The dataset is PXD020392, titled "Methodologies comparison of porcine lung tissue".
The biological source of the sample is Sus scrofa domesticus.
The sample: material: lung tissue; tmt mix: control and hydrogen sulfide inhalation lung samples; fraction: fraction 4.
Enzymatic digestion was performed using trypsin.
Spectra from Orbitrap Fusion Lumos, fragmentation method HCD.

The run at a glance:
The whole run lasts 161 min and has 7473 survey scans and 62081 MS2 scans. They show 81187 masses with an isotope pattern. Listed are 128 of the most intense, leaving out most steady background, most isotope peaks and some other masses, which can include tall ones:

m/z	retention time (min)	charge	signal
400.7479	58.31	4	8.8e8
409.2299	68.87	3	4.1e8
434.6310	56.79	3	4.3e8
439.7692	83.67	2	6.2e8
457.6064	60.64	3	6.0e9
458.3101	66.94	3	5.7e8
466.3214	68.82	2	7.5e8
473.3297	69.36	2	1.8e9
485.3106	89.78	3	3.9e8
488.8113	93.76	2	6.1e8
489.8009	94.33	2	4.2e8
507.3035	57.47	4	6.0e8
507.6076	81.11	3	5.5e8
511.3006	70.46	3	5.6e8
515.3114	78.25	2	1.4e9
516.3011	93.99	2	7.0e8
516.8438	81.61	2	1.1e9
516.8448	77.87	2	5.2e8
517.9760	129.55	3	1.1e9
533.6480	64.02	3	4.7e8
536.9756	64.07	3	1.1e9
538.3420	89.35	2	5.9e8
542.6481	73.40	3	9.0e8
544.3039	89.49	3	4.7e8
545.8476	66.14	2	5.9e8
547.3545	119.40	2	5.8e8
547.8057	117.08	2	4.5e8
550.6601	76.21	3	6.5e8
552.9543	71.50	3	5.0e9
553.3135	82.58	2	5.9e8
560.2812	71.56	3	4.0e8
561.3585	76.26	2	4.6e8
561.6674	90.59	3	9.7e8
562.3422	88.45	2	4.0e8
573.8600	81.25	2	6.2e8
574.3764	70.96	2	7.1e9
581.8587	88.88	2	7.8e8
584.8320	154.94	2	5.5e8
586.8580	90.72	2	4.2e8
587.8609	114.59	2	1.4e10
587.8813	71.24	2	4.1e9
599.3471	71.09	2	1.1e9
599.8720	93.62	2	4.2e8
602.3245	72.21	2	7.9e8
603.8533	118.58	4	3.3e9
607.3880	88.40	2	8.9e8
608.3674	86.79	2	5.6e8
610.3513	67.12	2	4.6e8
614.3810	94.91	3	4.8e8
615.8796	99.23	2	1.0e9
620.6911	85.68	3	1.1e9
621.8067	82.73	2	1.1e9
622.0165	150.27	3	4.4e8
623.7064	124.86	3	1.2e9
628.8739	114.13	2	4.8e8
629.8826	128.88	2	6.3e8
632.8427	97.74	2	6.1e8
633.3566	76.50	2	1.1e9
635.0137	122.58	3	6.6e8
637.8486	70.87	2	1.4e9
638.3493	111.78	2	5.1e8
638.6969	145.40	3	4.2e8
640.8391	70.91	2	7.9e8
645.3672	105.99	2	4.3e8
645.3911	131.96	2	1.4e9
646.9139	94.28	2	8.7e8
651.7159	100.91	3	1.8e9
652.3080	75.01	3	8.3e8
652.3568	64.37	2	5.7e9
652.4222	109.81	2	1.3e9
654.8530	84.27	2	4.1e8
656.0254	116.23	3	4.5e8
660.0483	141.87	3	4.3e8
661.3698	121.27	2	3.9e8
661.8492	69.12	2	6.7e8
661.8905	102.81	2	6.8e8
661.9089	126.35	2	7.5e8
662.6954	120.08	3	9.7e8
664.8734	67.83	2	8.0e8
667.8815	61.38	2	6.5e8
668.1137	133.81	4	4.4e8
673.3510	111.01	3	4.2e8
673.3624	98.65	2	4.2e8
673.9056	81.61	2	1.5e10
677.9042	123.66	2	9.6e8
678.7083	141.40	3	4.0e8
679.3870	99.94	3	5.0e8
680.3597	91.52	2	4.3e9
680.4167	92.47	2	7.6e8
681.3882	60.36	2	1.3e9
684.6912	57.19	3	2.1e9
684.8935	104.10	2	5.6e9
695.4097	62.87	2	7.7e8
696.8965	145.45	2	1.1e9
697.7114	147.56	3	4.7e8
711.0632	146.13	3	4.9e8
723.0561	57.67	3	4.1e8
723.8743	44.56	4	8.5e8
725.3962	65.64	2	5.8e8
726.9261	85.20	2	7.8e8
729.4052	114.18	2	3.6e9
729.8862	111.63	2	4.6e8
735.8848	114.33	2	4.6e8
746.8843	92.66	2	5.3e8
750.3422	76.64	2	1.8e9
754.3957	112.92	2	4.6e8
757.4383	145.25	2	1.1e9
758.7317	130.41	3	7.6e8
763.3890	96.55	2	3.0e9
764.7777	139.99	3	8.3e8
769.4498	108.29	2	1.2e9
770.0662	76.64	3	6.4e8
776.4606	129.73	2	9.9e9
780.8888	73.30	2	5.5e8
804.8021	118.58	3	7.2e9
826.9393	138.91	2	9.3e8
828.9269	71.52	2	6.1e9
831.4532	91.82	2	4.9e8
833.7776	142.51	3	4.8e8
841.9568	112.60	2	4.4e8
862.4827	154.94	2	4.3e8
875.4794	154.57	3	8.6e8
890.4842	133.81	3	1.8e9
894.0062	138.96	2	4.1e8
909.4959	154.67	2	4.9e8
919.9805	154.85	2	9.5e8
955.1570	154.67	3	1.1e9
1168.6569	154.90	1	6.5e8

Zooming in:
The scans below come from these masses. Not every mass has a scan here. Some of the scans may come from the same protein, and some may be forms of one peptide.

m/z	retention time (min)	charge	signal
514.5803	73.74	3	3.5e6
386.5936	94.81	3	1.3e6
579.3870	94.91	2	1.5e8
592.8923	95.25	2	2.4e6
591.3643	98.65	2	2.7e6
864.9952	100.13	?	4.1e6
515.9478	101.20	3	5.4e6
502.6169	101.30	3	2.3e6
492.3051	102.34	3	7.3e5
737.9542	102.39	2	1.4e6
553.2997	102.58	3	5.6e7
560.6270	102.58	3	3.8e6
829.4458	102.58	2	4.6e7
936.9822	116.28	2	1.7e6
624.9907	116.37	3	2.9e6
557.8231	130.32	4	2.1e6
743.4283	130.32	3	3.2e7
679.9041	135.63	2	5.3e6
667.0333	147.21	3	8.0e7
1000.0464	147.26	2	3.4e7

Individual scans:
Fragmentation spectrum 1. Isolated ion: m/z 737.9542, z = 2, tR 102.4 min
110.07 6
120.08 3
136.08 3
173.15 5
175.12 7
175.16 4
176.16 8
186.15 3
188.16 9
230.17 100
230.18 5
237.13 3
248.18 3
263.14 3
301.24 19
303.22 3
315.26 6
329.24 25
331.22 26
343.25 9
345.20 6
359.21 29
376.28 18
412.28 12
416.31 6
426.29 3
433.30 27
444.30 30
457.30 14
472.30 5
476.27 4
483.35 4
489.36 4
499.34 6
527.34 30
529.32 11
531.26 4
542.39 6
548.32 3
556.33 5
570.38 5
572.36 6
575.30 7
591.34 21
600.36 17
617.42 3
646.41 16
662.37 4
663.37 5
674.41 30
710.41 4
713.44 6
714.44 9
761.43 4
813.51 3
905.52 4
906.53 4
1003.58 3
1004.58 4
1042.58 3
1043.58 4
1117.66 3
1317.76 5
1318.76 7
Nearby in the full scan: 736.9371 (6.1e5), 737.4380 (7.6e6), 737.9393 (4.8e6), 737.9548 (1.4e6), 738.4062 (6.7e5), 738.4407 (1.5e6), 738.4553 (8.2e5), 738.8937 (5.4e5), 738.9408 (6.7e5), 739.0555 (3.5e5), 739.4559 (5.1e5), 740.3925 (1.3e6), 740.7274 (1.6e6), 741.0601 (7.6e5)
Best match: (tmt)-LNISSNQLK(tmt)
P(correct): 0.90
Other contenders: -
Fragment annotation:
110.07 6 ?
120.08 3 ?
136.08 3 ?
173.15 5 ?
175.12 7 ?
175.16 4 ?
176.16 8 ?
186.15 3 ?
188.16 9 ?
230.17 100 whole tag
230.18 5 ?
237.13 3 ?
248.18 3 ?
263.14 3 ?
301.24 19 ?
303.22 3 ?
315.26 6 a1
329.24 25 ?
331.22 26 ?
343.25 9 b1
345.20 6 ?
359.21 29 ?
376.28 18 y1
412.28 12 ?
416.31 6 ?
426.29 3 ?
433.30 27 ?
444.30 30 ?
457.30 14 b2
472.30 5 ?
476.27 4 ?
483.35 4 ?
489.36 4 y2
499.34 6 ?
527.34 30 ?
529.32 11 ?
531.26 4 ?
542.39 6 a3
548.32 3 ?
556.33 5 ?
570.38 5 b3
572.36 6 ?
575.30 7 ?
591.34 21 ?
600.36 17 ?
617.42 3 y3
646.41 16 ?
662.37 4 ?
663.37 5 ?
674.41 30 ?
710.41 4 ?
713.44 6 ?
714.44 9 y4-NH3
761.43 4 ?
813.51 3 ?
905.52 4 y6
906.53 4 y6 isotope
1003.58 3 ?
1004.58 4 ?
1042.58 3 ?
1043.58 4 ?
1117.66 3 ?
1317.76 5 ?
1318.76 7 ?
Likely co-fragmented peptide: (tmt)-EIGAIVNDGK(tmt) (2+, m/z 737.44): 433.30 is y2 | 472.30 is b2 | 529.32 is b3 | 548.32 is y3 | 600.36 is b4 | 662.37 is y4 | 713.44 is b5 | 761.43 is y5

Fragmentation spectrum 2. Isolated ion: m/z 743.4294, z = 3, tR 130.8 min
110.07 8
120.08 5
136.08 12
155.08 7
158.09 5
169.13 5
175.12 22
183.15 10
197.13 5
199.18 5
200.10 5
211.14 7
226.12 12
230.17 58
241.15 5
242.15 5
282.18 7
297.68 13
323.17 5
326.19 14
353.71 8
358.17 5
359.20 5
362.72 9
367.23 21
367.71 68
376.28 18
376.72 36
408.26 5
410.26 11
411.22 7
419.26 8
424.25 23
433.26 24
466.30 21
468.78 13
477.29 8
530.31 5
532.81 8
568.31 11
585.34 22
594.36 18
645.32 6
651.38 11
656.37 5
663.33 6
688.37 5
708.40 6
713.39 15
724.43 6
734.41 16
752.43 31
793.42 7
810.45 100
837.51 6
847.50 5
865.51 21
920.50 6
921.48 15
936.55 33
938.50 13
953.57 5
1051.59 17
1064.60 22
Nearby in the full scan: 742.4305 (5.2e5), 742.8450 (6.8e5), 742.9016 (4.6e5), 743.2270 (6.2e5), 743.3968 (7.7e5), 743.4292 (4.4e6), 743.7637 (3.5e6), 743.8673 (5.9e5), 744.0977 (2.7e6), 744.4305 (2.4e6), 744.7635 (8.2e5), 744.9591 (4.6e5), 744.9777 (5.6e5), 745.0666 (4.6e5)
Best match: (tmt)-HVQGTLAQLLQPGAPLAER
P(correct): 0.99
Other contenders: -
Fragment annotation:
110.07 8 imm. H
120.08 5 ?
136.08 12 ?
155.08 7 int(PG)
158.09 5 y1-NH3
169.13 5 ?
175.12 22 y1
183.15 10 int(PL-CO)
197.13 5 ?
199.18 5 ?
200.10 5 int(AQ)
211.14 7 int(PL)
226.12 12 int(QP)
230.17 58 whole tag
241.15 5 ?
242.15 5 int(QL)
282.18 7 int(APL)
297.68 13 b3++
323.17 5 int(PGAP)
326.19 14 b4++
353.71 8 ?
358.17 5 y3-NH3
359.20 5 ?
362.72 9 ?
367.23 21 b1
367.71 68 b5-H2O++
376.28 18 ?
376.72 36 b5++
408.26 5 ?
410.26 11 ?
411.22 7 int(PLAE)
419.26 8 ?
424.25 23 b6-H2O++
433.26 24 b6++
466.30 21 b2
468.78 13 b7++
477.29 8 ?
530.31 5 ?
532.81 8 b8++
568.31 11 y5-NH3
585.34 22 y5
594.36 18 b3
645.32 6 ?
651.38 11 b4
656.37 5 y6
663.33 6 ?
688.37 5 ?
708.40 6 ?
713.39 15 y7
724.43 6 a5
734.41 16 b5-H2O
752.43 31 b5
793.42 7 y8-NH3
810.45 100 y8
837.51 6 a6
847.50 5 b6-H2O
865.51 21 b6
920.50 6 y9-H2O
921.48 15 y9-NH3
936.55 33 b7
938.50 13 y9
953.57 5 ?
1051.59 17 y10
1064.60 22 b8

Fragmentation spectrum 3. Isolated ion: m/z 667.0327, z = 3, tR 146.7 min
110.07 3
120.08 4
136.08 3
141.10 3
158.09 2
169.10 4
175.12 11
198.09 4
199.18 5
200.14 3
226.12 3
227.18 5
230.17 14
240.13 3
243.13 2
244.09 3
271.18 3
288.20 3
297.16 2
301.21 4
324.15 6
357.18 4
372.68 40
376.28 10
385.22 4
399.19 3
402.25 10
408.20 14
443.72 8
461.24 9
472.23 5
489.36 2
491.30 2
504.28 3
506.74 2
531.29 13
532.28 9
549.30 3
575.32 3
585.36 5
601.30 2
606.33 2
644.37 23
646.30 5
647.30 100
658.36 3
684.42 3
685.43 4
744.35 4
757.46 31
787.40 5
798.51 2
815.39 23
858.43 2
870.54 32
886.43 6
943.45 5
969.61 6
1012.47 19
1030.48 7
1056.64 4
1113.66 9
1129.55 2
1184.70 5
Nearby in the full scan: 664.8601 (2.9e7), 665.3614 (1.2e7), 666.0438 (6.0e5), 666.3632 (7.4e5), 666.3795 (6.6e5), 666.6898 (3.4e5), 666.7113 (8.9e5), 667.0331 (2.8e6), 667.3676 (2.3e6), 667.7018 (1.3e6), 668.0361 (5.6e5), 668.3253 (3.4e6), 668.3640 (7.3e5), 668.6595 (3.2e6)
Best match: (tmt)-AC(cam)ADPAAGSVILLENLR
P(correct): 0.99
Other contenders: -
Fragment annotation:
110.07 3 ?
120.08 4 ?
136.08 3 ?
141.10 3 int(PA-CO)
158.09 2 y1-NH3
169.10 4 int(PA)
175.12 11 y1
198.09 4 ?
199.18 5 int(IL-CO)
200.14 3 ?
226.12 3 ?
227.18 5 int(IL)
230.17 14 whole tag
240.13 3 int(PAA)
243.13 2 int(LE)
244.09 3 int(EN)
271.18 3 y2-NH3
288.20 3 y2
297.16 2 int(PAAG)
301.21 4 b1
324.15 6 ?
357.18 4 int(LEN)
372.68 40 ?
376.28 10 ?
385.22 4 y3-NH3
399.19 3 ?
402.25 10 y3
408.20 14 ?
443.72 8 ?
461.24 9 b2
472.23 5 ?
489.36 2 ?
491.30 2 ?
504.28 3 a3
506.74 2 ?
531.29 13 y4
532.28 9 b3
549.30 3 ?
575.32 3 ?
585.36 5 ?
601.30 2 ?
606.33 2 ?
644.37 23 y5
646.30 5 ?
647.30 100 b4
658.36 3 ?
684.42 3 ?
685.43 4 ?
744.35 4 b5
757.46 31 y6
787.40 5 a6
798.51 2 ?
815.39 23 b6
858.43 2 a7
870.54 32 y7
886.43 6 b7
943.45 5 b8
969.61 6 y8
1012.47 19 b9-H2O
1030.48 7 b9
1056.64 4 y9
1113.66 9 y10
1129.55 2 b10
1184.70 5 y11

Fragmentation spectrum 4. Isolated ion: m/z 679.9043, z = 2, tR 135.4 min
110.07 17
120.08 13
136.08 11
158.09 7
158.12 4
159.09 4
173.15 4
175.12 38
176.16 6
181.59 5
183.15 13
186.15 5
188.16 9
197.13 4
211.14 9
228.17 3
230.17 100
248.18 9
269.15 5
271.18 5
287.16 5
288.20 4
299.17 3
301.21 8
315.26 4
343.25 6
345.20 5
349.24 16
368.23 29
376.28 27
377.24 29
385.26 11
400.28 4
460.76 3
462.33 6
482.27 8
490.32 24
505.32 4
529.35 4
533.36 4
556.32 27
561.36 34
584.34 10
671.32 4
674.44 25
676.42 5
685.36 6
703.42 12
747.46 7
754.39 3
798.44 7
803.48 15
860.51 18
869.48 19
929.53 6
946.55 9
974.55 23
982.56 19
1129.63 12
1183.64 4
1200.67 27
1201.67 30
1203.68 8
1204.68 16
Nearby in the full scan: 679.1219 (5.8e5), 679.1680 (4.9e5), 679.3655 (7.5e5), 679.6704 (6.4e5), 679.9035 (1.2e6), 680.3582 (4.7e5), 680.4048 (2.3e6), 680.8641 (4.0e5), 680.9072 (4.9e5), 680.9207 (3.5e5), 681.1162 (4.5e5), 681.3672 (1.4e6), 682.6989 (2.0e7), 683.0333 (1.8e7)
Best match: (tmt)-FLALEGNPLR
P(correct): 0.99
Other contenders: -
Fragment annotation:
110.07 17 ?
120.08 13 imm. F
136.08 11 ?
158.09 7 y1-NH3
158.12 4 ?
159.09 4 ?
173.15 4 ?
175.12 38 y1
176.16 6 ?
181.59 5 ?
183.15 13 int(PL-CO)
186.15 5 ?
188.16 9 ?
197.13 4 ?
211.14 9 int(PL)
228.17 3 ?
230.17 100 whole tag
248.18 9 ?
269.15 5 ?
271.18 5 y2-NH3
287.16 5 ?
288.20 4 y2
299.17 3 ?
301.21 8 ?
315.26 4 ?
343.25 6 ?
345.20 5 ?
349.24 16 a1
368.23 29 y3-NH3
376.28 27 ?
377.24 29 b1
385.26 11 y3
400.28 4 ?
460.76 3 ?
462.33 6 a2
482.27 8 y4-NH3
490.32 24 b2
505.32 4 ?
529.35 4 ?
533.36 4 a3
556.32 27 y5
561.36 34 b3
584.34 10 ?
671.32 4 ?
674.44 25 b4
676.42 5 ?
685.36 6 y6
703.42 12 ?
747.46 7 ?
754.39 3 ?
798.44 7 y7
803.48 15 b5
860.51 18 b6
869.48 19 y8
929.53 6 ?
946.55 9 a7
974.55 23 b7
982.56 19 y9
1129.63 12 ?
1183.64 4 ?
1200.67 27 ?
1201.67 30 ?
1203.68 8 ?
1204.68 16 ?

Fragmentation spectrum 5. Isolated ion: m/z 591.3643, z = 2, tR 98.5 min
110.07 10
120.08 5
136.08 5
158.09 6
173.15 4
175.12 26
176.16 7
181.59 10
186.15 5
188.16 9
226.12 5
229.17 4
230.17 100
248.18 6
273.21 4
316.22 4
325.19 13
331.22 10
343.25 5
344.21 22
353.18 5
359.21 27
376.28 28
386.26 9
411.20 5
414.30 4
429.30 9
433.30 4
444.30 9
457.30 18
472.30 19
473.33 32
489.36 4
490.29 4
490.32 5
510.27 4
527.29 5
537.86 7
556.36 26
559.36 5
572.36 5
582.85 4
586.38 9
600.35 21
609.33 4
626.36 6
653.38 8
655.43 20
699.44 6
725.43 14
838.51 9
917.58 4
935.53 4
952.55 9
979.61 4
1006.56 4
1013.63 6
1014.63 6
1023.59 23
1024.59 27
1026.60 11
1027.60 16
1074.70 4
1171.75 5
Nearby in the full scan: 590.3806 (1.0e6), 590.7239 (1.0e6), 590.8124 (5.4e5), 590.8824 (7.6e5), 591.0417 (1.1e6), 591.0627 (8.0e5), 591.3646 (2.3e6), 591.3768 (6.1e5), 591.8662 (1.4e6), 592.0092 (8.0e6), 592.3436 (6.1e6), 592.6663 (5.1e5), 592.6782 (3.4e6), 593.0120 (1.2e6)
Best match: (tmt)-NIVVVD(-h2o)GVR
P(correct): 0.85
Other contenders: -
Fragment annotation:
110.07 10 ?
120.08 5 ?
136.08 5 ?
158.09 6 y1-NH3
173.15 4 ?
175.12 26 y1
176.16 7 ?
181.59 10 ?
186.15 5 ?
188.16 9 ?
226.12 5 ?
229.17 4 ?
230.17 100 whole tag
248.18 6 ?
273.21 4 ?
316.22 4 a1
325.19 13 ?
331.22 10 ?
343.25 5 ?
344.21 22 b1
353.18 5 int(VVD(-h2o)G)
359.21 27 ?
376.28 28 ?
386.26 9 ?
411.20 5 y4-NH3
414.30 4 ?
429.30 9 a2
433.30 4 ?
444.30 9 ?
457.30 18 b2
472.30 19 ?
473.33 32 ?
489.36 4 ?
490.29 4 ?
490.32 5 ?
510.27 4 y5-NH3
527.29 5 y5
537.86 7 ?
556.36 26 b3
559.36 5 ?
572.36 5 ?
582.85 4 p-NH3++
586.38 9 ?
600.35 21 ?
609.33 4 y6-NH3
626.36 6 y6
653.38 8 ?
655.43 20 b4
699.44 6 ?
725.43 14 y7
838.51 9 y8
917.58 4 ?
935.53 4 ?
952.55 9 ?
979.61 4 ?
1006.56 4 ?
1013.63 6 ?
1014.63 6 ?
1023.59 23 ?
1024.59 27 ?
1026.60 11 ?
1027.60 16 ?
1074.70 4 ?
1171.75 5 ?

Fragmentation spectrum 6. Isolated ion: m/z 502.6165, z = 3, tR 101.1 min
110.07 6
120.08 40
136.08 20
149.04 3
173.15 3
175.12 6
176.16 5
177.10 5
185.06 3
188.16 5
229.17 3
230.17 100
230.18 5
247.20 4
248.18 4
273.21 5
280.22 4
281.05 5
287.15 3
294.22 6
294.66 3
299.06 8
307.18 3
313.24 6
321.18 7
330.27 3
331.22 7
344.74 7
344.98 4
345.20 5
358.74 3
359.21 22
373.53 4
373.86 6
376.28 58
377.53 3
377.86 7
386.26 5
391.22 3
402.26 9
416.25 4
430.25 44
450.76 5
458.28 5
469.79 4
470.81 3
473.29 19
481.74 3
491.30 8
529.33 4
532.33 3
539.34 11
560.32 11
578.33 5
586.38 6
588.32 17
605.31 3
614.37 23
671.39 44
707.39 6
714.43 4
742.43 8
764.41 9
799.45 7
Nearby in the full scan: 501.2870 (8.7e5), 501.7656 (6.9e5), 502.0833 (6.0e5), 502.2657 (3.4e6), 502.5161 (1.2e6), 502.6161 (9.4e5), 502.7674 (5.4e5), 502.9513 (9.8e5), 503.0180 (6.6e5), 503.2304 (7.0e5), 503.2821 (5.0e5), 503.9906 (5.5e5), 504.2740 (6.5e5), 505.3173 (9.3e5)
Best match: no peptide assigned

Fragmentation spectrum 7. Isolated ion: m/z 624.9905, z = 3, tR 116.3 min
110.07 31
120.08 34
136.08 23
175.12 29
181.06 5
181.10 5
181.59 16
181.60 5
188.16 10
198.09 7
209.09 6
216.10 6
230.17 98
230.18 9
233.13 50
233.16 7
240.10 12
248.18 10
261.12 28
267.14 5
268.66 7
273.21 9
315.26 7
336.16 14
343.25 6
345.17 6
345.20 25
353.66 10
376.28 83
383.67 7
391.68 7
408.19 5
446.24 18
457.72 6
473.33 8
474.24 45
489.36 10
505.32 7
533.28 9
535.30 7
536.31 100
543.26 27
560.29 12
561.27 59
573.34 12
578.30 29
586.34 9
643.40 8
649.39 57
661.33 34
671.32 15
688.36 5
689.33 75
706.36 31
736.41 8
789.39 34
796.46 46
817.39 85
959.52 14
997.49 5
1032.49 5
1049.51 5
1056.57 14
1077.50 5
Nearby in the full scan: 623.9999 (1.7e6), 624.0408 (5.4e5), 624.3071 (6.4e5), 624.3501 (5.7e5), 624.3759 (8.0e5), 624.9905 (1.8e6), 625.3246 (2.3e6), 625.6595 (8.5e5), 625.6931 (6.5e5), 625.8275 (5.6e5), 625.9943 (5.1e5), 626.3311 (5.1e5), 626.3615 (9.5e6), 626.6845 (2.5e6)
Best match: (tmt)-DESQQPYFLC(cam)K(tmt)
P(correct): 0.99
Other contenders: -
Fragment annotation:
110.07 31 ?
120.08 34 imm. F
136.08 23 imm. Y
175.12 29 ?
181.06 5 ?
181.10 5 ?
181.59 16 ?
181.60 5 ?
188.16 10 ?
198.09 7 int(SQ-H2O)
209.09 6 ?
216.10 6 int(SQ)
230.17 98 whole tag
230.18 9 ?
233.13 50 int(PY-CO)
233.16 7 ?
240.10 12 ?
248.18 10 ?
261.12 28 int(PY)
267.14 5 ?
268.66 7 y2++
273.21 9 ?
315.26 7 ?
336.16 14 ?
343.25 6 ?
345.17 6 ?
345.20 25 b1
353.66 10 ?
376.28 83 y1
383.67 7 ?
391.68 7 ?
408.19 5 int(PYF)
446.24 18 a2
457.72 6 ?
473.33 8 ?
474.24 45 b2
489.36 10 ?
505.32 7 ?
533.28 9 a3
535.30 7 ?
536.31 100 y2
543.26 27 b3-H2O
560.29 12 ?
561.27 59 b3
573.34 12 ?
578.30 29 ?
586.34 9 ?
643.40 8 ?
649.39 57 y3
661.33 34 a4
671.32 15 b4-H2O
688.36 5 ?
689.33 75 b4
706.36 31 ?
736.41 8 ?
789.39 34 a5
796.46 46 y4
817.39 85 b5
959.52 14 y5
997.49 5 ?
1032.49 5 ?
1049.51 5 a7
1056.57 14 y6
1077.50 5 b7

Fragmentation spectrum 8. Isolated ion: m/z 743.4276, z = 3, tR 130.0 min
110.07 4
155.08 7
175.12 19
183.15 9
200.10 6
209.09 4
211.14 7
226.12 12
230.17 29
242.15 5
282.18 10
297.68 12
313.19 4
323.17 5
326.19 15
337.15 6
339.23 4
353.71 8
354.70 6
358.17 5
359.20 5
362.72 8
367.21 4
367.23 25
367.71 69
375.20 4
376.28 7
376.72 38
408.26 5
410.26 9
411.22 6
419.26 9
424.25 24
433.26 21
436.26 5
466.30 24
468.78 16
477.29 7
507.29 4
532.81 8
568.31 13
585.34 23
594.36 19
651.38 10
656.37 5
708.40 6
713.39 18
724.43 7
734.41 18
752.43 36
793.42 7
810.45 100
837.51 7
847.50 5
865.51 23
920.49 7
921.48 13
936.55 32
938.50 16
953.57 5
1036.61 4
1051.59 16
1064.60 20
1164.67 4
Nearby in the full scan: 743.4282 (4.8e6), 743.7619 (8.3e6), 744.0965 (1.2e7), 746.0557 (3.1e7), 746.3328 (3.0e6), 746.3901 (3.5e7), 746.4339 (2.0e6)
Same precursor as scan 2. Shared peaks include that scan's b8++, y1, y5, y6, y7, y8, y9 and y10.
Best match: (tmt)-HVQGTLAQLLQPGAPLAER
P(correct): 0.99
Other contenders: -
Fragment annotation:
110.07 4 imm. H
155.08 7 int(PG)
175.12 19 y1
183.15 9 int(PL-CO)
200.10 6 int(AQ)
209.09 4 ?
211.14 7 int(PL)
226.12 12 int(QP)
230.17 29 whole tag
242.15 5 int(QL)
282.18 10 int(APL)
297.68 12 b3++
313.19 4 int(LAQ)
323.17 5 int(PGAP)
326.19 15 b4++
337.15 6 ?
339.23 4 a1
353.71 8 ?
354.70 6 ?
358.17 5 y3-NH3
359.20 5 ?
362.72 8 ?
367.21 4 ?
367.23 25 b1
367.71 69 b5-H2O++
375.20 4 y3
376.28 7 ?
376.72 38 b5++
408.26 5 ?
410.26 9 ?
411.22 6 int(PLAE)
419.26 9 ?
424.25 24 b6-H2O++
433.26 21 b6++
436.26 5 int(PGAPL)
466.30 24 b2
468.78 16 b7++
477.29 7 ?
507.29 4 int(PGAPLA)
532.81 8 b8++
568.31 13 y5-NH3
585.34 23 y5
594.36 19 b3
651.38 10 b4
656.37 5 y6
708.40 6 ?
713.39 18 y7
724.43 7 a5
734.41 18 b5-H2O
752.43 36 b5
793.42 7 y8-NH3
810.45 100 y8
837.51 7 a6
847.50 5 b6-H2O
865.51 23 b6
920.49 7 y9-H2O
921.48 13 y9-NH3
936.55 32 b7
938.50 16 y9
953.57 5 ?
1036.61 4 a8
1051.59 16 y10
1064.60 20 b8
1164.67 4 y11

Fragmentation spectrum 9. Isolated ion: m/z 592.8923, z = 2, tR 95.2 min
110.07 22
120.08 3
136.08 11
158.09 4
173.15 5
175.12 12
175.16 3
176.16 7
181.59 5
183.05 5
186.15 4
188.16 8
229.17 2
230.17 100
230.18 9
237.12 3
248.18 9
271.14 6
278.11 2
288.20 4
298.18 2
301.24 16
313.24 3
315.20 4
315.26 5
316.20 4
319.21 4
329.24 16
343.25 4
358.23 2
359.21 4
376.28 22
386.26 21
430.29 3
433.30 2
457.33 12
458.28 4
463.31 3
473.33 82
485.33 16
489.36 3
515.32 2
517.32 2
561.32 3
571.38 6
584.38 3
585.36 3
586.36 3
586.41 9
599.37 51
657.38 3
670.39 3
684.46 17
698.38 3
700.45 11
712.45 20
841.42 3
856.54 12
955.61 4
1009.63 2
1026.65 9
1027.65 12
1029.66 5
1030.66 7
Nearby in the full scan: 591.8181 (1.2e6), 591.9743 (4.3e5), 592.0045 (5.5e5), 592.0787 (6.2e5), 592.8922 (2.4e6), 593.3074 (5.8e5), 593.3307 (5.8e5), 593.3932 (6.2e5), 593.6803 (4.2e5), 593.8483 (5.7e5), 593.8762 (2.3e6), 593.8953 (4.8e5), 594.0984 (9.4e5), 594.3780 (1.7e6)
Best match: (tmt)-VGVNLPK(tmt)
P(correct): 0.99
Other contenders: -
Fragment annotation:
110.07 22 ?
120.08 3 ?
136.08 11 ?
158.09 4 ?
173.15 5 ?
175.12 12 ?
175.16 3 ?
176.16 7 ?
181.59 5 ?
183.05 5 ?
186.15 4 ?
188.16 8 ?
229.17 2 ?
230.17 100 whole tag
230.18 9 ?
237.12 3 ?
248.18 9 ?
271.14 6 int(GVN)
278.11 2 ?
288.20 4 ?
298.18 2 ?
301.24 16 a1
313.24 3 ?
315.20 4 ?
315.26 5 ?
316.20 4 ?
319.21 4 ?
329.24 16 b1
343.25 4 ?
358.23 2 ?
359.21 4 ?
376.28 22 y1
386.26 21 b2
430.29 3 ?
433.30 2 ?
457.33 12 a3
458.28 4 ?
463.31 3 ?
473.33 82 y2
485.33 16 b3
489.36 3 ?
515.32 2 ?
517.32 2 ?
561.32 3 ?
571.38 6 a4
584.38 3 p-NH3++
585.36 3 ?
586.36 3 ?
586.41 9 y3
599.37 51 b4
657.38 3 ?
670.39 3 ?
684.46 17 a5
698.38 3 ?
700.45 11 y4
712.45 20 b5
841.42 3 ?
856.54 12 y6
955.61 4 ?
1009.63 2 ?
1026.65 9 ?
1027.65 12 ?
1029.66 5 ?
1030.66 7 ?

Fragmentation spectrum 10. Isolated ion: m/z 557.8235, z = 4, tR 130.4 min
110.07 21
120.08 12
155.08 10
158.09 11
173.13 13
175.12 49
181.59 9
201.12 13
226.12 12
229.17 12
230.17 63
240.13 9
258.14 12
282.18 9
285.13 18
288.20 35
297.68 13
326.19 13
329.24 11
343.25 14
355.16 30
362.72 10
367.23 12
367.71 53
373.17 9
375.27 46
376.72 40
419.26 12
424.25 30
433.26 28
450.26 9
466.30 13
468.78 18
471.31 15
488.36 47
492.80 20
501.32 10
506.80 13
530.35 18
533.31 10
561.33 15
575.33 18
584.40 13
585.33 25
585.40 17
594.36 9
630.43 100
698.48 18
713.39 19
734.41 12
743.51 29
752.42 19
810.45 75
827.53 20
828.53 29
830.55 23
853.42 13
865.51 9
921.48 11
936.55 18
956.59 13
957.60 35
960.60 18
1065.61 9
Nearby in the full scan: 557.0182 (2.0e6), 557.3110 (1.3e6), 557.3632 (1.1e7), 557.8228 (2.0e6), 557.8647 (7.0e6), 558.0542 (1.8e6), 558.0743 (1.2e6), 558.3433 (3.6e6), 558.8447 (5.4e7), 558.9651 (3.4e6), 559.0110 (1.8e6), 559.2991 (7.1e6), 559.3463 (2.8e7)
The same neutral mass as scan 2, at another charge and at about the same time. Shared peaks include scan 2's b6, b6++, b7, b7++, y1, y5, y7 and y8.
Best match: (tmt)-HVQGTLAQLLQPGAPLAER
P(correct): 0.99
Other contenders: -
Fragment annotation:
110.07 21 imm. H
120.08 12 ?
155.08 10 ?
158.09 11 y1-NH3
173.13 13 ?
175.12 49 y1
181.59 9 ?
201.12 13 ?
226.12 12 int(PGA)
229.17 12 ?
230.17 63 whole tag
240.13 9 ?
258.14 12 ?
282.18 9 int(APL)
285.13 18 ?
288.20 35 ?
297.68 13 b3++
326.19 13 b4++
329.24 11 ?
343.25 14 ?
355.16 30 ?
362.72 10 ?
367.23 12 b1
367.71 53 b5-H2O++
373.17 9 ?
375.27 46 ?
376.72 40 b5++
419.26 12 ?
424.25 30 b6-H2O++
433.26 28 b6++
450.26 9 ?
466.30 13 b2
468.78 18 b7++
471.31 15 ?
488.36 47 ?
492.80 20 ?
501.32 10 ?
506.80 13 ?
530.35 18 ?
533.31 10 ?
561.33 15 ?
575.33 18 ?
584.40 13 ?
585.33 25 y5
585.40 17 ?
594.36 9 b3
630.43 100 ?
698.48 18 ?
713.39 19 y7
734.41 12 b5-H2O
743.51 29 ?
752.42 19 b5
810.45 75 y8
827.53 20 ?
828.53 29 ?
830.55 23 ?
853.42 13 ?
865.51 9 b6
921.48 11 y9-NH3
936.55 18 b7
956.59 13 ?
957.60 35 ?
960.60 18 ?
1065.61 9 ?

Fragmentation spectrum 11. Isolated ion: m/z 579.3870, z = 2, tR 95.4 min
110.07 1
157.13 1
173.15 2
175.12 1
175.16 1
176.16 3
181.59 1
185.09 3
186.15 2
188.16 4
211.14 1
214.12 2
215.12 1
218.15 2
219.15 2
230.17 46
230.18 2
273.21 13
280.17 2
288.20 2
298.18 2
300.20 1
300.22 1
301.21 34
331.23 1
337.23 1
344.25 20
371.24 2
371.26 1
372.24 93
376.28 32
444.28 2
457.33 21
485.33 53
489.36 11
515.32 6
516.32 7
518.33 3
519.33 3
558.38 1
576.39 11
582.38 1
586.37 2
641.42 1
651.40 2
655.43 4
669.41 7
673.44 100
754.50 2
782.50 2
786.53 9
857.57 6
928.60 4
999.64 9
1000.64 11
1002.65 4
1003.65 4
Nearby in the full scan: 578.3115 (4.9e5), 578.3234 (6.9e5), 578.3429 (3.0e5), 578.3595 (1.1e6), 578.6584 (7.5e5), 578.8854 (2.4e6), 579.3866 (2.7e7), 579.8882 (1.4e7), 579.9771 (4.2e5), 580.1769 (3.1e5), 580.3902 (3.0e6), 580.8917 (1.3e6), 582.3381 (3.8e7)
Best match: (tmt)-AAIPSIK(tmt)
P(correct): 0.99
Other contenders: -
Fragment annotation:
110.07 1 ?
157.13 1 ?
173.15 2 ?
175.12 1 ?
175.16 1 ?
176.16 3 ?
181.59 1 ?
185.09 3 int(PS)
186.15 2 ?
188.16 4 ?
211.14 1 int(IP)
214.12 2 ?
215.12 1 ?
218.15 2 ?
219.15 2 ?
230.17 46 whole tag
230.18 2 ?
273.21 13 a1
280.17 2 int(IPS-H2O)
288.20 2 ?
298.18 2 int(IPS)
300.20 1 ?
300.22 1 ?
301.21 34 b1
331.23 1 ?
337.23 1 y4++
344.25 20 a2
371.24 2 ?
371.26 1 ?
372.24 93 b2
376.28 32 y1
444.28 2 ?
457.33 21 a3
485.33 53 b3
489.36 11 y2
515.32 6 ?
516.32 7 ?
518.33 3 ?
519.33 3 ?
558.38 1 y3-H2O
576.39 11 y3
582.38 1 b4
586.37 2 ?
641.42 1 a5
651.40 2 b5-H2O
655.43 4 y4-H2O
669.41 7 b5
673.44 100 y4
754.50 2 a6
782.50 2 b6
786.53 9 y5
857.57 6 y6
928.60 4 ?
999.64 9 ?
1000.64 11 ?
1002.65 4 ?
1003.65 4 ?

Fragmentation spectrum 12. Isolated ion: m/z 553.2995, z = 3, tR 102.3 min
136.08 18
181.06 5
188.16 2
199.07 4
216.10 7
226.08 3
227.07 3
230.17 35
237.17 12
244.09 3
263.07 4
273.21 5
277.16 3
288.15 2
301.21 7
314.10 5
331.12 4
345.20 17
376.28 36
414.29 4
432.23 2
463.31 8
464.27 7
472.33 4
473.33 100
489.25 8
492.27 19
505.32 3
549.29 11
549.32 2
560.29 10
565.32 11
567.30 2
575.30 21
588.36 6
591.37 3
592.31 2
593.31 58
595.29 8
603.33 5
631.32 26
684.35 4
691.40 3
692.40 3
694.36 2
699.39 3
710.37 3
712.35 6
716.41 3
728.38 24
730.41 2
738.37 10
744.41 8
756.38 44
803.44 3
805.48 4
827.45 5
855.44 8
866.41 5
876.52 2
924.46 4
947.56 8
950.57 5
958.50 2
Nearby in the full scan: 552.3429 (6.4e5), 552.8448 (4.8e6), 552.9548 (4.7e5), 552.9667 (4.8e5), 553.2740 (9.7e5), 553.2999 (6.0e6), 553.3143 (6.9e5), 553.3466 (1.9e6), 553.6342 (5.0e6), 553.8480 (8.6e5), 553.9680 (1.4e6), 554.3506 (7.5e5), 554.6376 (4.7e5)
Best match: (tmt)-DFTYVSQDPK(tmt)
P(correct): 0.99
Other contenders: -
Fragment annotation:
136.08 18 imm. Y
181.06 5 ?
188.16 2 ?
199.07 4 ?
216.10 7 int(SQ)
226.08 3 ?
227.07 3 ?
230.17 35 whole tag
237.17 12 y2++
244.09 3 int(QD)
263.07 4 ?
273.21 5 ?
277.16 3 ?
288.15 2 ?
301.21 7 ?
314.10 5 ?
331.12 4 int(SQD)
345.20 17 b1
376.28 36 y1
414.29 4 ?
432.23 2 ?
463.31 8 ?
464.27 7 a2
472.33 4 ?
473.33 100 y2
489.25 8 ?
492.27 19 b2
505.32 3 ?
549.29 11 ?
549.32 2 ?
560.29 10 ?
565.32 11 a3
567.30 2 ?
575.30 21 b3-H2O
588.36 6 y3
591.37 3 ?
592.31 2 ?
593.31 58 b3
595.29 8 ?
603.33 5 ?
631.32 26 ?
684.35 4 ?
691.40 3 ?
692.40 3 ?
694.36 2 ?
699.39 3 y4-NH3
710.37 3 ?
712.35 6 ?
716.41 3 y4
728.38 24 a4
730.41 2 ?
738.37 10 b4-H2O
744.41 8 ?
756.38 44 b4
803.44 3 y5
805.48 4 ?
827.45 5 a5
855.44 8 b5
866.41 5 ?
876.52 2 ?
924.46 4 b6-H2O
947.56 8 ?
950.57 5 ?
958.50 2 ?

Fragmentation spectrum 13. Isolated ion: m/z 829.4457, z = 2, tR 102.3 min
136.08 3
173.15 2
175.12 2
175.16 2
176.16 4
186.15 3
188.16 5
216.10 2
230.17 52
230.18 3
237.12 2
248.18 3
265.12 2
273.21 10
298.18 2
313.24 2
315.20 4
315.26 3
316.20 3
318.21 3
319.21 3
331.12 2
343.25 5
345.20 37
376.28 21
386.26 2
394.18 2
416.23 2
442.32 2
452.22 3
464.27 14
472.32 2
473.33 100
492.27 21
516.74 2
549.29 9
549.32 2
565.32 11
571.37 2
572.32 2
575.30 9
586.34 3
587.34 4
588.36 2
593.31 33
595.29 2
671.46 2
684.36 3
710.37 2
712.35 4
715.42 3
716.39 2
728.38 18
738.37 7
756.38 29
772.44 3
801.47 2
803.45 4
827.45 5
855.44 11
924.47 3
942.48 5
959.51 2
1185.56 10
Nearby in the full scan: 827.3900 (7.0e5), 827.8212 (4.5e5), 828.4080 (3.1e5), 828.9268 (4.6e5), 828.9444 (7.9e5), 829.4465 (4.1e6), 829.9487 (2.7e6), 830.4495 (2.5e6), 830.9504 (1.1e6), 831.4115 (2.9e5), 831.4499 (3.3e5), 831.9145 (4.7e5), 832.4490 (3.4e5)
The same neutral mass as scan 12, in a different charge state and at about the same time. Recurring here: that scan's b2, b3, b4, b5, y1, y2, y3 and y5.
Best match: (tmt)-DFTYVSQDPK(tmt)
P(correct): 0.99
Other contenders: -
Fragment annotation:
136.08 3 imm. Y
173.15 2 ?
175.12 2 ?
175.16 2 ?
176.16 4 ?
186.15 3 ?
188.16 5 ?
216.10 2 int(SQ)
230.17 52 whole tag
230.18 3 ?
237.12 2 int(TY-CO)
248.18 3 ?
265.12 2 int(TY)
273.21 10 ?
298.18 2 ?
313.24 2 ?
315.20 4 ?
315.26 3 ?
316.20 3 ?
318.21 3 ?
319.21 3 ?
331.12 2 int(SQD)
343.25 5 ?
345.20 37 b1
376.28 21 y1
386.26 2 ?
394.18 2 ?
416.23 2 ?
442.32 2 ?
452.22 3 ?
464.27 14 a2
472.32 2 ?
473.33 100 y2
492.27 21 b2
516.74 2 ?
549.29 9 ?
549.32 2 ?
565.32 11 a3
571.37 2 ?
572.32 2 ?
575.30 9 b3-H2O
586.34 3 ?
587.34 4 ?
588.36 2 y3
593.31 33 b3
595.29 2 ?
671.46 2 ?
684.36 3 ?
710.37 2 ?
712.35 4 ?
715.42 3 ?
716.39 2 ?
728.38 18 a4
738.37 7 b4-H2O
756.38 29 b4
772.44 3 ?
801.47 2 ?
803.45 4 y5
827.45 5 a5
855.44 11 b5
924.47 3 b6-H2O
942.48 5 b6
959.51 2 ?
1185.56 10 b8

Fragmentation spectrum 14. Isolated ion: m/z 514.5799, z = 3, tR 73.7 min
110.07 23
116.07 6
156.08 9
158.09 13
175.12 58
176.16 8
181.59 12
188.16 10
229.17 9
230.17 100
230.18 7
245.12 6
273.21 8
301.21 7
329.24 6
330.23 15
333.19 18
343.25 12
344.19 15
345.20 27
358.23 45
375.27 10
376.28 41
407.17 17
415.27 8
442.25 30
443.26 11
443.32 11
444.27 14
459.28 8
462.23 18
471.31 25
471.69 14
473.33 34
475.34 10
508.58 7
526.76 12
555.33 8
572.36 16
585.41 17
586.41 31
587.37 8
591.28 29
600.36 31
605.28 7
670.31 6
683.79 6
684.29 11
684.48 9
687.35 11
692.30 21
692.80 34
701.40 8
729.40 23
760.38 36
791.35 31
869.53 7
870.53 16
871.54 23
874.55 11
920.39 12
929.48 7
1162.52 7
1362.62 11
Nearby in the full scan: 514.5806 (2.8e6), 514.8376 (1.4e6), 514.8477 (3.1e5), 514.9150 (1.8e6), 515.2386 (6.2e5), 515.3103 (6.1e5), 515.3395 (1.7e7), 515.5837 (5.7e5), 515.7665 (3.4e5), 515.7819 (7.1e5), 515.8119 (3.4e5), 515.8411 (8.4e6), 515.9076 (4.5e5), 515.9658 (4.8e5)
Best match: (tmt)-QLEEAEEEASR and a sodium ion in place of a proton (+21.982 Da), position not fixed by the fragments
P(correct): 0.90
Other contenders: -
Fragment annotation:
110.07 23 ?
116.07 6 ?
156.08 9 ?
158.09 13 y1-NH3
175.12 58 y1
176.16 8 ?
181.59 12 ?
188.16 10 ?
229.17 9 ?
230.17 100 whole tag
230.18 7 ?
245.12 6 y2-NH3
273.21 8 ?
301.21 7 ?
329.24 6 ?
330.23 15 a1
333.19 18 y3
343.25 12 ?
344.19 15 ?
345.20 27 ?
358.23 45 b1
375.27 10 ?
376.28 41 ?
407.17 17 y7++
415.27 8 ?
442.25 30 ?
443.26 11 ?
443.32 11 a2
444.27 14 ?
459.28 8 ?
462.23 18 y4
471.31 25 b2
471.69 14 y8++
473.33 34 ?
475.34 10 ?
508.58 7 p-H2O+++
526.76 12 ?
555.33 8 ?
572.36 16 a3
585.41 17 ?
586.41 31 ?
587.37 8 ?
591.28 29 y5
600.36 31 b3
605.28 7 ?
670.31 6 ?
683.79 6 ?
684.29 11 ?
684.48 9 ?
687.35 11 ?
692.30 21 ?
692.80 34 ?
701.40 8 a4
729.40 23 b4
760.38 36 ?
791.35 31 ?
869.53 7 ?
870.53 16 ?
871.54 23 ?
874.55 11 ?
920.39 12 ?
929.48 7 ?
1162.52 7 ?
1362.62 11 ?

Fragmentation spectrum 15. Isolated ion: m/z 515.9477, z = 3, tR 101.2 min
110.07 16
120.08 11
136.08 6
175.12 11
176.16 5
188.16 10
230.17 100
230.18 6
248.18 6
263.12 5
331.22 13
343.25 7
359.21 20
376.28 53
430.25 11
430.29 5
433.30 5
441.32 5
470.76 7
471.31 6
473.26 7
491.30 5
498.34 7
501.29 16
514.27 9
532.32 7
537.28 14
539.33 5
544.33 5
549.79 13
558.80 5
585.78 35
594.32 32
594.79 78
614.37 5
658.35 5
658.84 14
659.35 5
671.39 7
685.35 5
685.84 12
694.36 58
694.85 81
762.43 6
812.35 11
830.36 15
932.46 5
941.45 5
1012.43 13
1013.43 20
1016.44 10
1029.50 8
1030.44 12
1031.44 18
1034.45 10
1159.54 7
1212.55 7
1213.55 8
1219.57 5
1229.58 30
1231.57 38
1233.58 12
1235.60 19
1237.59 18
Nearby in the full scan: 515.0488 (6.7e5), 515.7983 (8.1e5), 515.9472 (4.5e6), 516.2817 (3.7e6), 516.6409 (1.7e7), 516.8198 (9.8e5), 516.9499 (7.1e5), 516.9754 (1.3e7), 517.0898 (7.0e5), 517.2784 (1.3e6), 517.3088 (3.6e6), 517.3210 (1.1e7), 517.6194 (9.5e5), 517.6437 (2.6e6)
Best match: (tmt)-EAALGAGFSDK(tmt) + a sodium ion in place of a proton (+21.982 Da) (site open)
P(correct): 0.90
Other contenders: -
Fragment annotation:
110.07 16 ?
120.08 11 imm. F
136.08 6 ?
175.12 11 ?
176.16 5 ?
188.16 10 ?
230.17 100 whole tag
230.18 6 ?
248.18 6 ?
263.12 5 ?
331.22 13 a1
343.25 7 ?
359.21 20 b1
376.28 53 y1
430.25 11 b2
430.29 5 ?
433.30 5 ?
441.32 5 ?
470.76 7 ?
471.31 6 ?
473.26 7 ?
491.30 5 ?
498.34 7 ?
501.29 16 b3
514.27 9 y8-H2O++
532.32 7 ?
537.28 14 ?
539.33 5 ?
544.33 5 ?
549.79 13 y9-H2O++
558.80 5 y9++
585.78 35 ?
594.32 32 y10++
594.79 78 ?
614.37 5 b4
658.35 5 ?
658.84 14 ?
659.35 5 ?
671.39 7 b5
685.35 5 ?
685.84 12 ?
694.36 58 ?
694.85 81 ?
762.43 6 ?
812.35 11 ?
830.36 15 ?
932.46 5 y7
941.45 5 ?
1012.43 13 ?
1013.43 20 ?
1016.44 10 ?
1029.50 8 ?
1030.44 12 ?
1031.44 18 ?
1034.45 10 ?
1159.54 7 ?
1212.55 7 ?
1213.55 8 ?
1219.57 5 ?
1229.58 30 ?
1231.57 38 ?
1233.58 12 ?
1235.60 19 ?
1237.59 18 ?

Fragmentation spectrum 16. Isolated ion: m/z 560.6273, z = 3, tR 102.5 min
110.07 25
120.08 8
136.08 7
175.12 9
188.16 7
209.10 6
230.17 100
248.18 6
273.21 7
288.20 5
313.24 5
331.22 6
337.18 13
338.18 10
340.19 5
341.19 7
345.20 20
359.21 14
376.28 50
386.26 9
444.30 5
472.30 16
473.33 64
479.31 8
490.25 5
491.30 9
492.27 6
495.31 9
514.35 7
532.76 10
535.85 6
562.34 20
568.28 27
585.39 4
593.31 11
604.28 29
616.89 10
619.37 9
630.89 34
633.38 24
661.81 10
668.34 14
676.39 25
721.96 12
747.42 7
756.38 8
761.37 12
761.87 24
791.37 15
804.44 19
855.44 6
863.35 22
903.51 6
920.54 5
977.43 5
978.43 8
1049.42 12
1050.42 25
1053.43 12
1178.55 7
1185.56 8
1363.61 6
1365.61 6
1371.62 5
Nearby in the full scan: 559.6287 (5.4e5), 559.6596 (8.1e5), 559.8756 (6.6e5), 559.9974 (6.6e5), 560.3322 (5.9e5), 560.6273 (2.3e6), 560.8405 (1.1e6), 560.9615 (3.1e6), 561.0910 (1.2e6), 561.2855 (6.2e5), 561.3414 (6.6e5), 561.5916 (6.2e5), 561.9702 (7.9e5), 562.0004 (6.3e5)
Compared with scan 13, the neutral mass is about 21.98 Da heavier. Recurring here: that scan's b1, b2, b3, b4, b5, y1 and y2.
Best match: (tmt)-DFTYVSQDPK(tmt) and a sodium ion in place of a proton (+21.982 Da), position not fixed by the fragments
P(correct): 0.90
Other contenders: -
Fragment annotation:
110.07 25 ?
120.08 8 imm. F
136.08 7 imm. Y
175.12 9 ?
188.16 7 ?
209.10 6 ?
230.17 100 whole tag
248.18 6 ?
273.21 7 ?
288.20 5 ?
313.24 5 ?
331.22 6 ?
337.18 13 ?
338.18 10 ?
340.19 5 ?
341.19 7 ?
345.20 20 b1
359.21 14 ?
376.28 50 y1
386.26 9 ?
444.30 5 ?
472.30 16 ?
473.33 64 y2
479.31 8 ?
490.25 5 ?
491.30 9 ?
492.27 6 b2
495.31 9 ?
514.35 7 ?
532.76 10 ?
535.85 6 ?
562.34 20 ?
568.28 27 ?
585.39 4 ?
593.31 11 b3
604.28 29 ?
616.89 10 ?
619.37 9 ?
630.89 34 ?
633.38 24 ?
661.81 10 ?
668.34 14 y9++
676.39 25 ?
721.96 12 ?
747.42 7 ?
756.38 8 b4
761.37 12 ?
761.87 24 ?
791.37 15 ?
804.44 19 ?
855.44 6 b5
863.35 22 ?
903.51 6 ?
920.54 5 ?
977.43 5 ?
978.43 8 ?
1049.42 12 ?
1050.42 25 ?
1053.43 12 ?
1178.55 7 ?
1185.56 8 ?
1363.61 6 ?
1365.61 6 ?
1371.62 5 ?

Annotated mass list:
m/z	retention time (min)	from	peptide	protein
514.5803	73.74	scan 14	(tmt)-QLEEAEEEASR and a sodium ion in place of a proton (+21.982 Da), position not fixed by the fragments	a variant or close relative of MYH9
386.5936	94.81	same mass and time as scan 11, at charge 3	(tmt)-AAIPSIK(tmt)	PGK1
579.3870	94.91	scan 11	(tmt)-AAIPSIK(tmt)	PGK1
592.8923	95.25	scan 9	(tmt)-VGVNLPK(tmt)	PGK1
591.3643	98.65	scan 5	(tmt)-NIVVVD(-h2o)GVR	HADHB
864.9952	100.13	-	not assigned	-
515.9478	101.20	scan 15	(tmt)-EAALGAGFSDK(tmt) plus a sodium ion in place of a proton (+21.982 Da), site not determined	HADHB
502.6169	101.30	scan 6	not assigned	-
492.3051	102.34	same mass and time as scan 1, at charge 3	(tmt)-LNISSNQLK(tmt)	LRRC40
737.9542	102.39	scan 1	(tmt)-LNISSNQLK(tmt)	LRRC40
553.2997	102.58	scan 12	(tmt)-DFTYVSQDPK(tmt)	HADHB
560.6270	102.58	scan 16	(tmt)-DFTYVSQDPK(tmt) with a sodium ion in place of a proton (+21.982 Da); the site is not settled	HADHB
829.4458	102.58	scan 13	(tmt)-DFTYVSQDPK(tmt)	HADHB
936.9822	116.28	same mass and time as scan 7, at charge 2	(tmt)-DESQQPYFLC(cam)K(tmt)	CD93
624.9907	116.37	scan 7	(tmt)-DESQQPYFLC(cam)K(tmt)	CD93
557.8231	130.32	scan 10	(tmt)-HVQGTLAQLLQPGAPLAER	CD93
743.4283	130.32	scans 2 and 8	(tmt)-HVQGTLAQLLQPGAPLAER	CD93
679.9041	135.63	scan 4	(tmt)-FLALEGNPLR	LRRC40
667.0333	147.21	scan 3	(tmt)-AC(cam)ADPAAGSVILLENLR	PGK1
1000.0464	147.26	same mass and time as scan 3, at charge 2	(tmt)-AC(cam)ADPAAGSVILLENLR	PGK1

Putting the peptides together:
- Scans 1 and 4: 2 peptides of Leucine-rich repeat protein SHOC-2 (LRRC40, A0A287BGK6). These scans cover residues 202-210 and 338-347 of its 602 residues.
- Scans 2, 7, 8 and 10: 2 peptides of CD93 (CD93, M5DFC0). These scans cover residues 70-88 and 228-238 of its 639 residues.
- Scans 3, 9 and 11: 3 peptides of Phosphoglycerate kinase 1 (PGK1, Q7SIB7). These scans cover residues 42-48, 107-123 and 177-183 of its 417 residues.
- Scans 5, 12, 13, 15 and 16: 3 peptides of Trifunctional enzyme subunit beta, mitochondrial (HADHB, A0A8D1ME30). These scans cover residues 90-98, 155-165 and 376-385 of its 534 residues.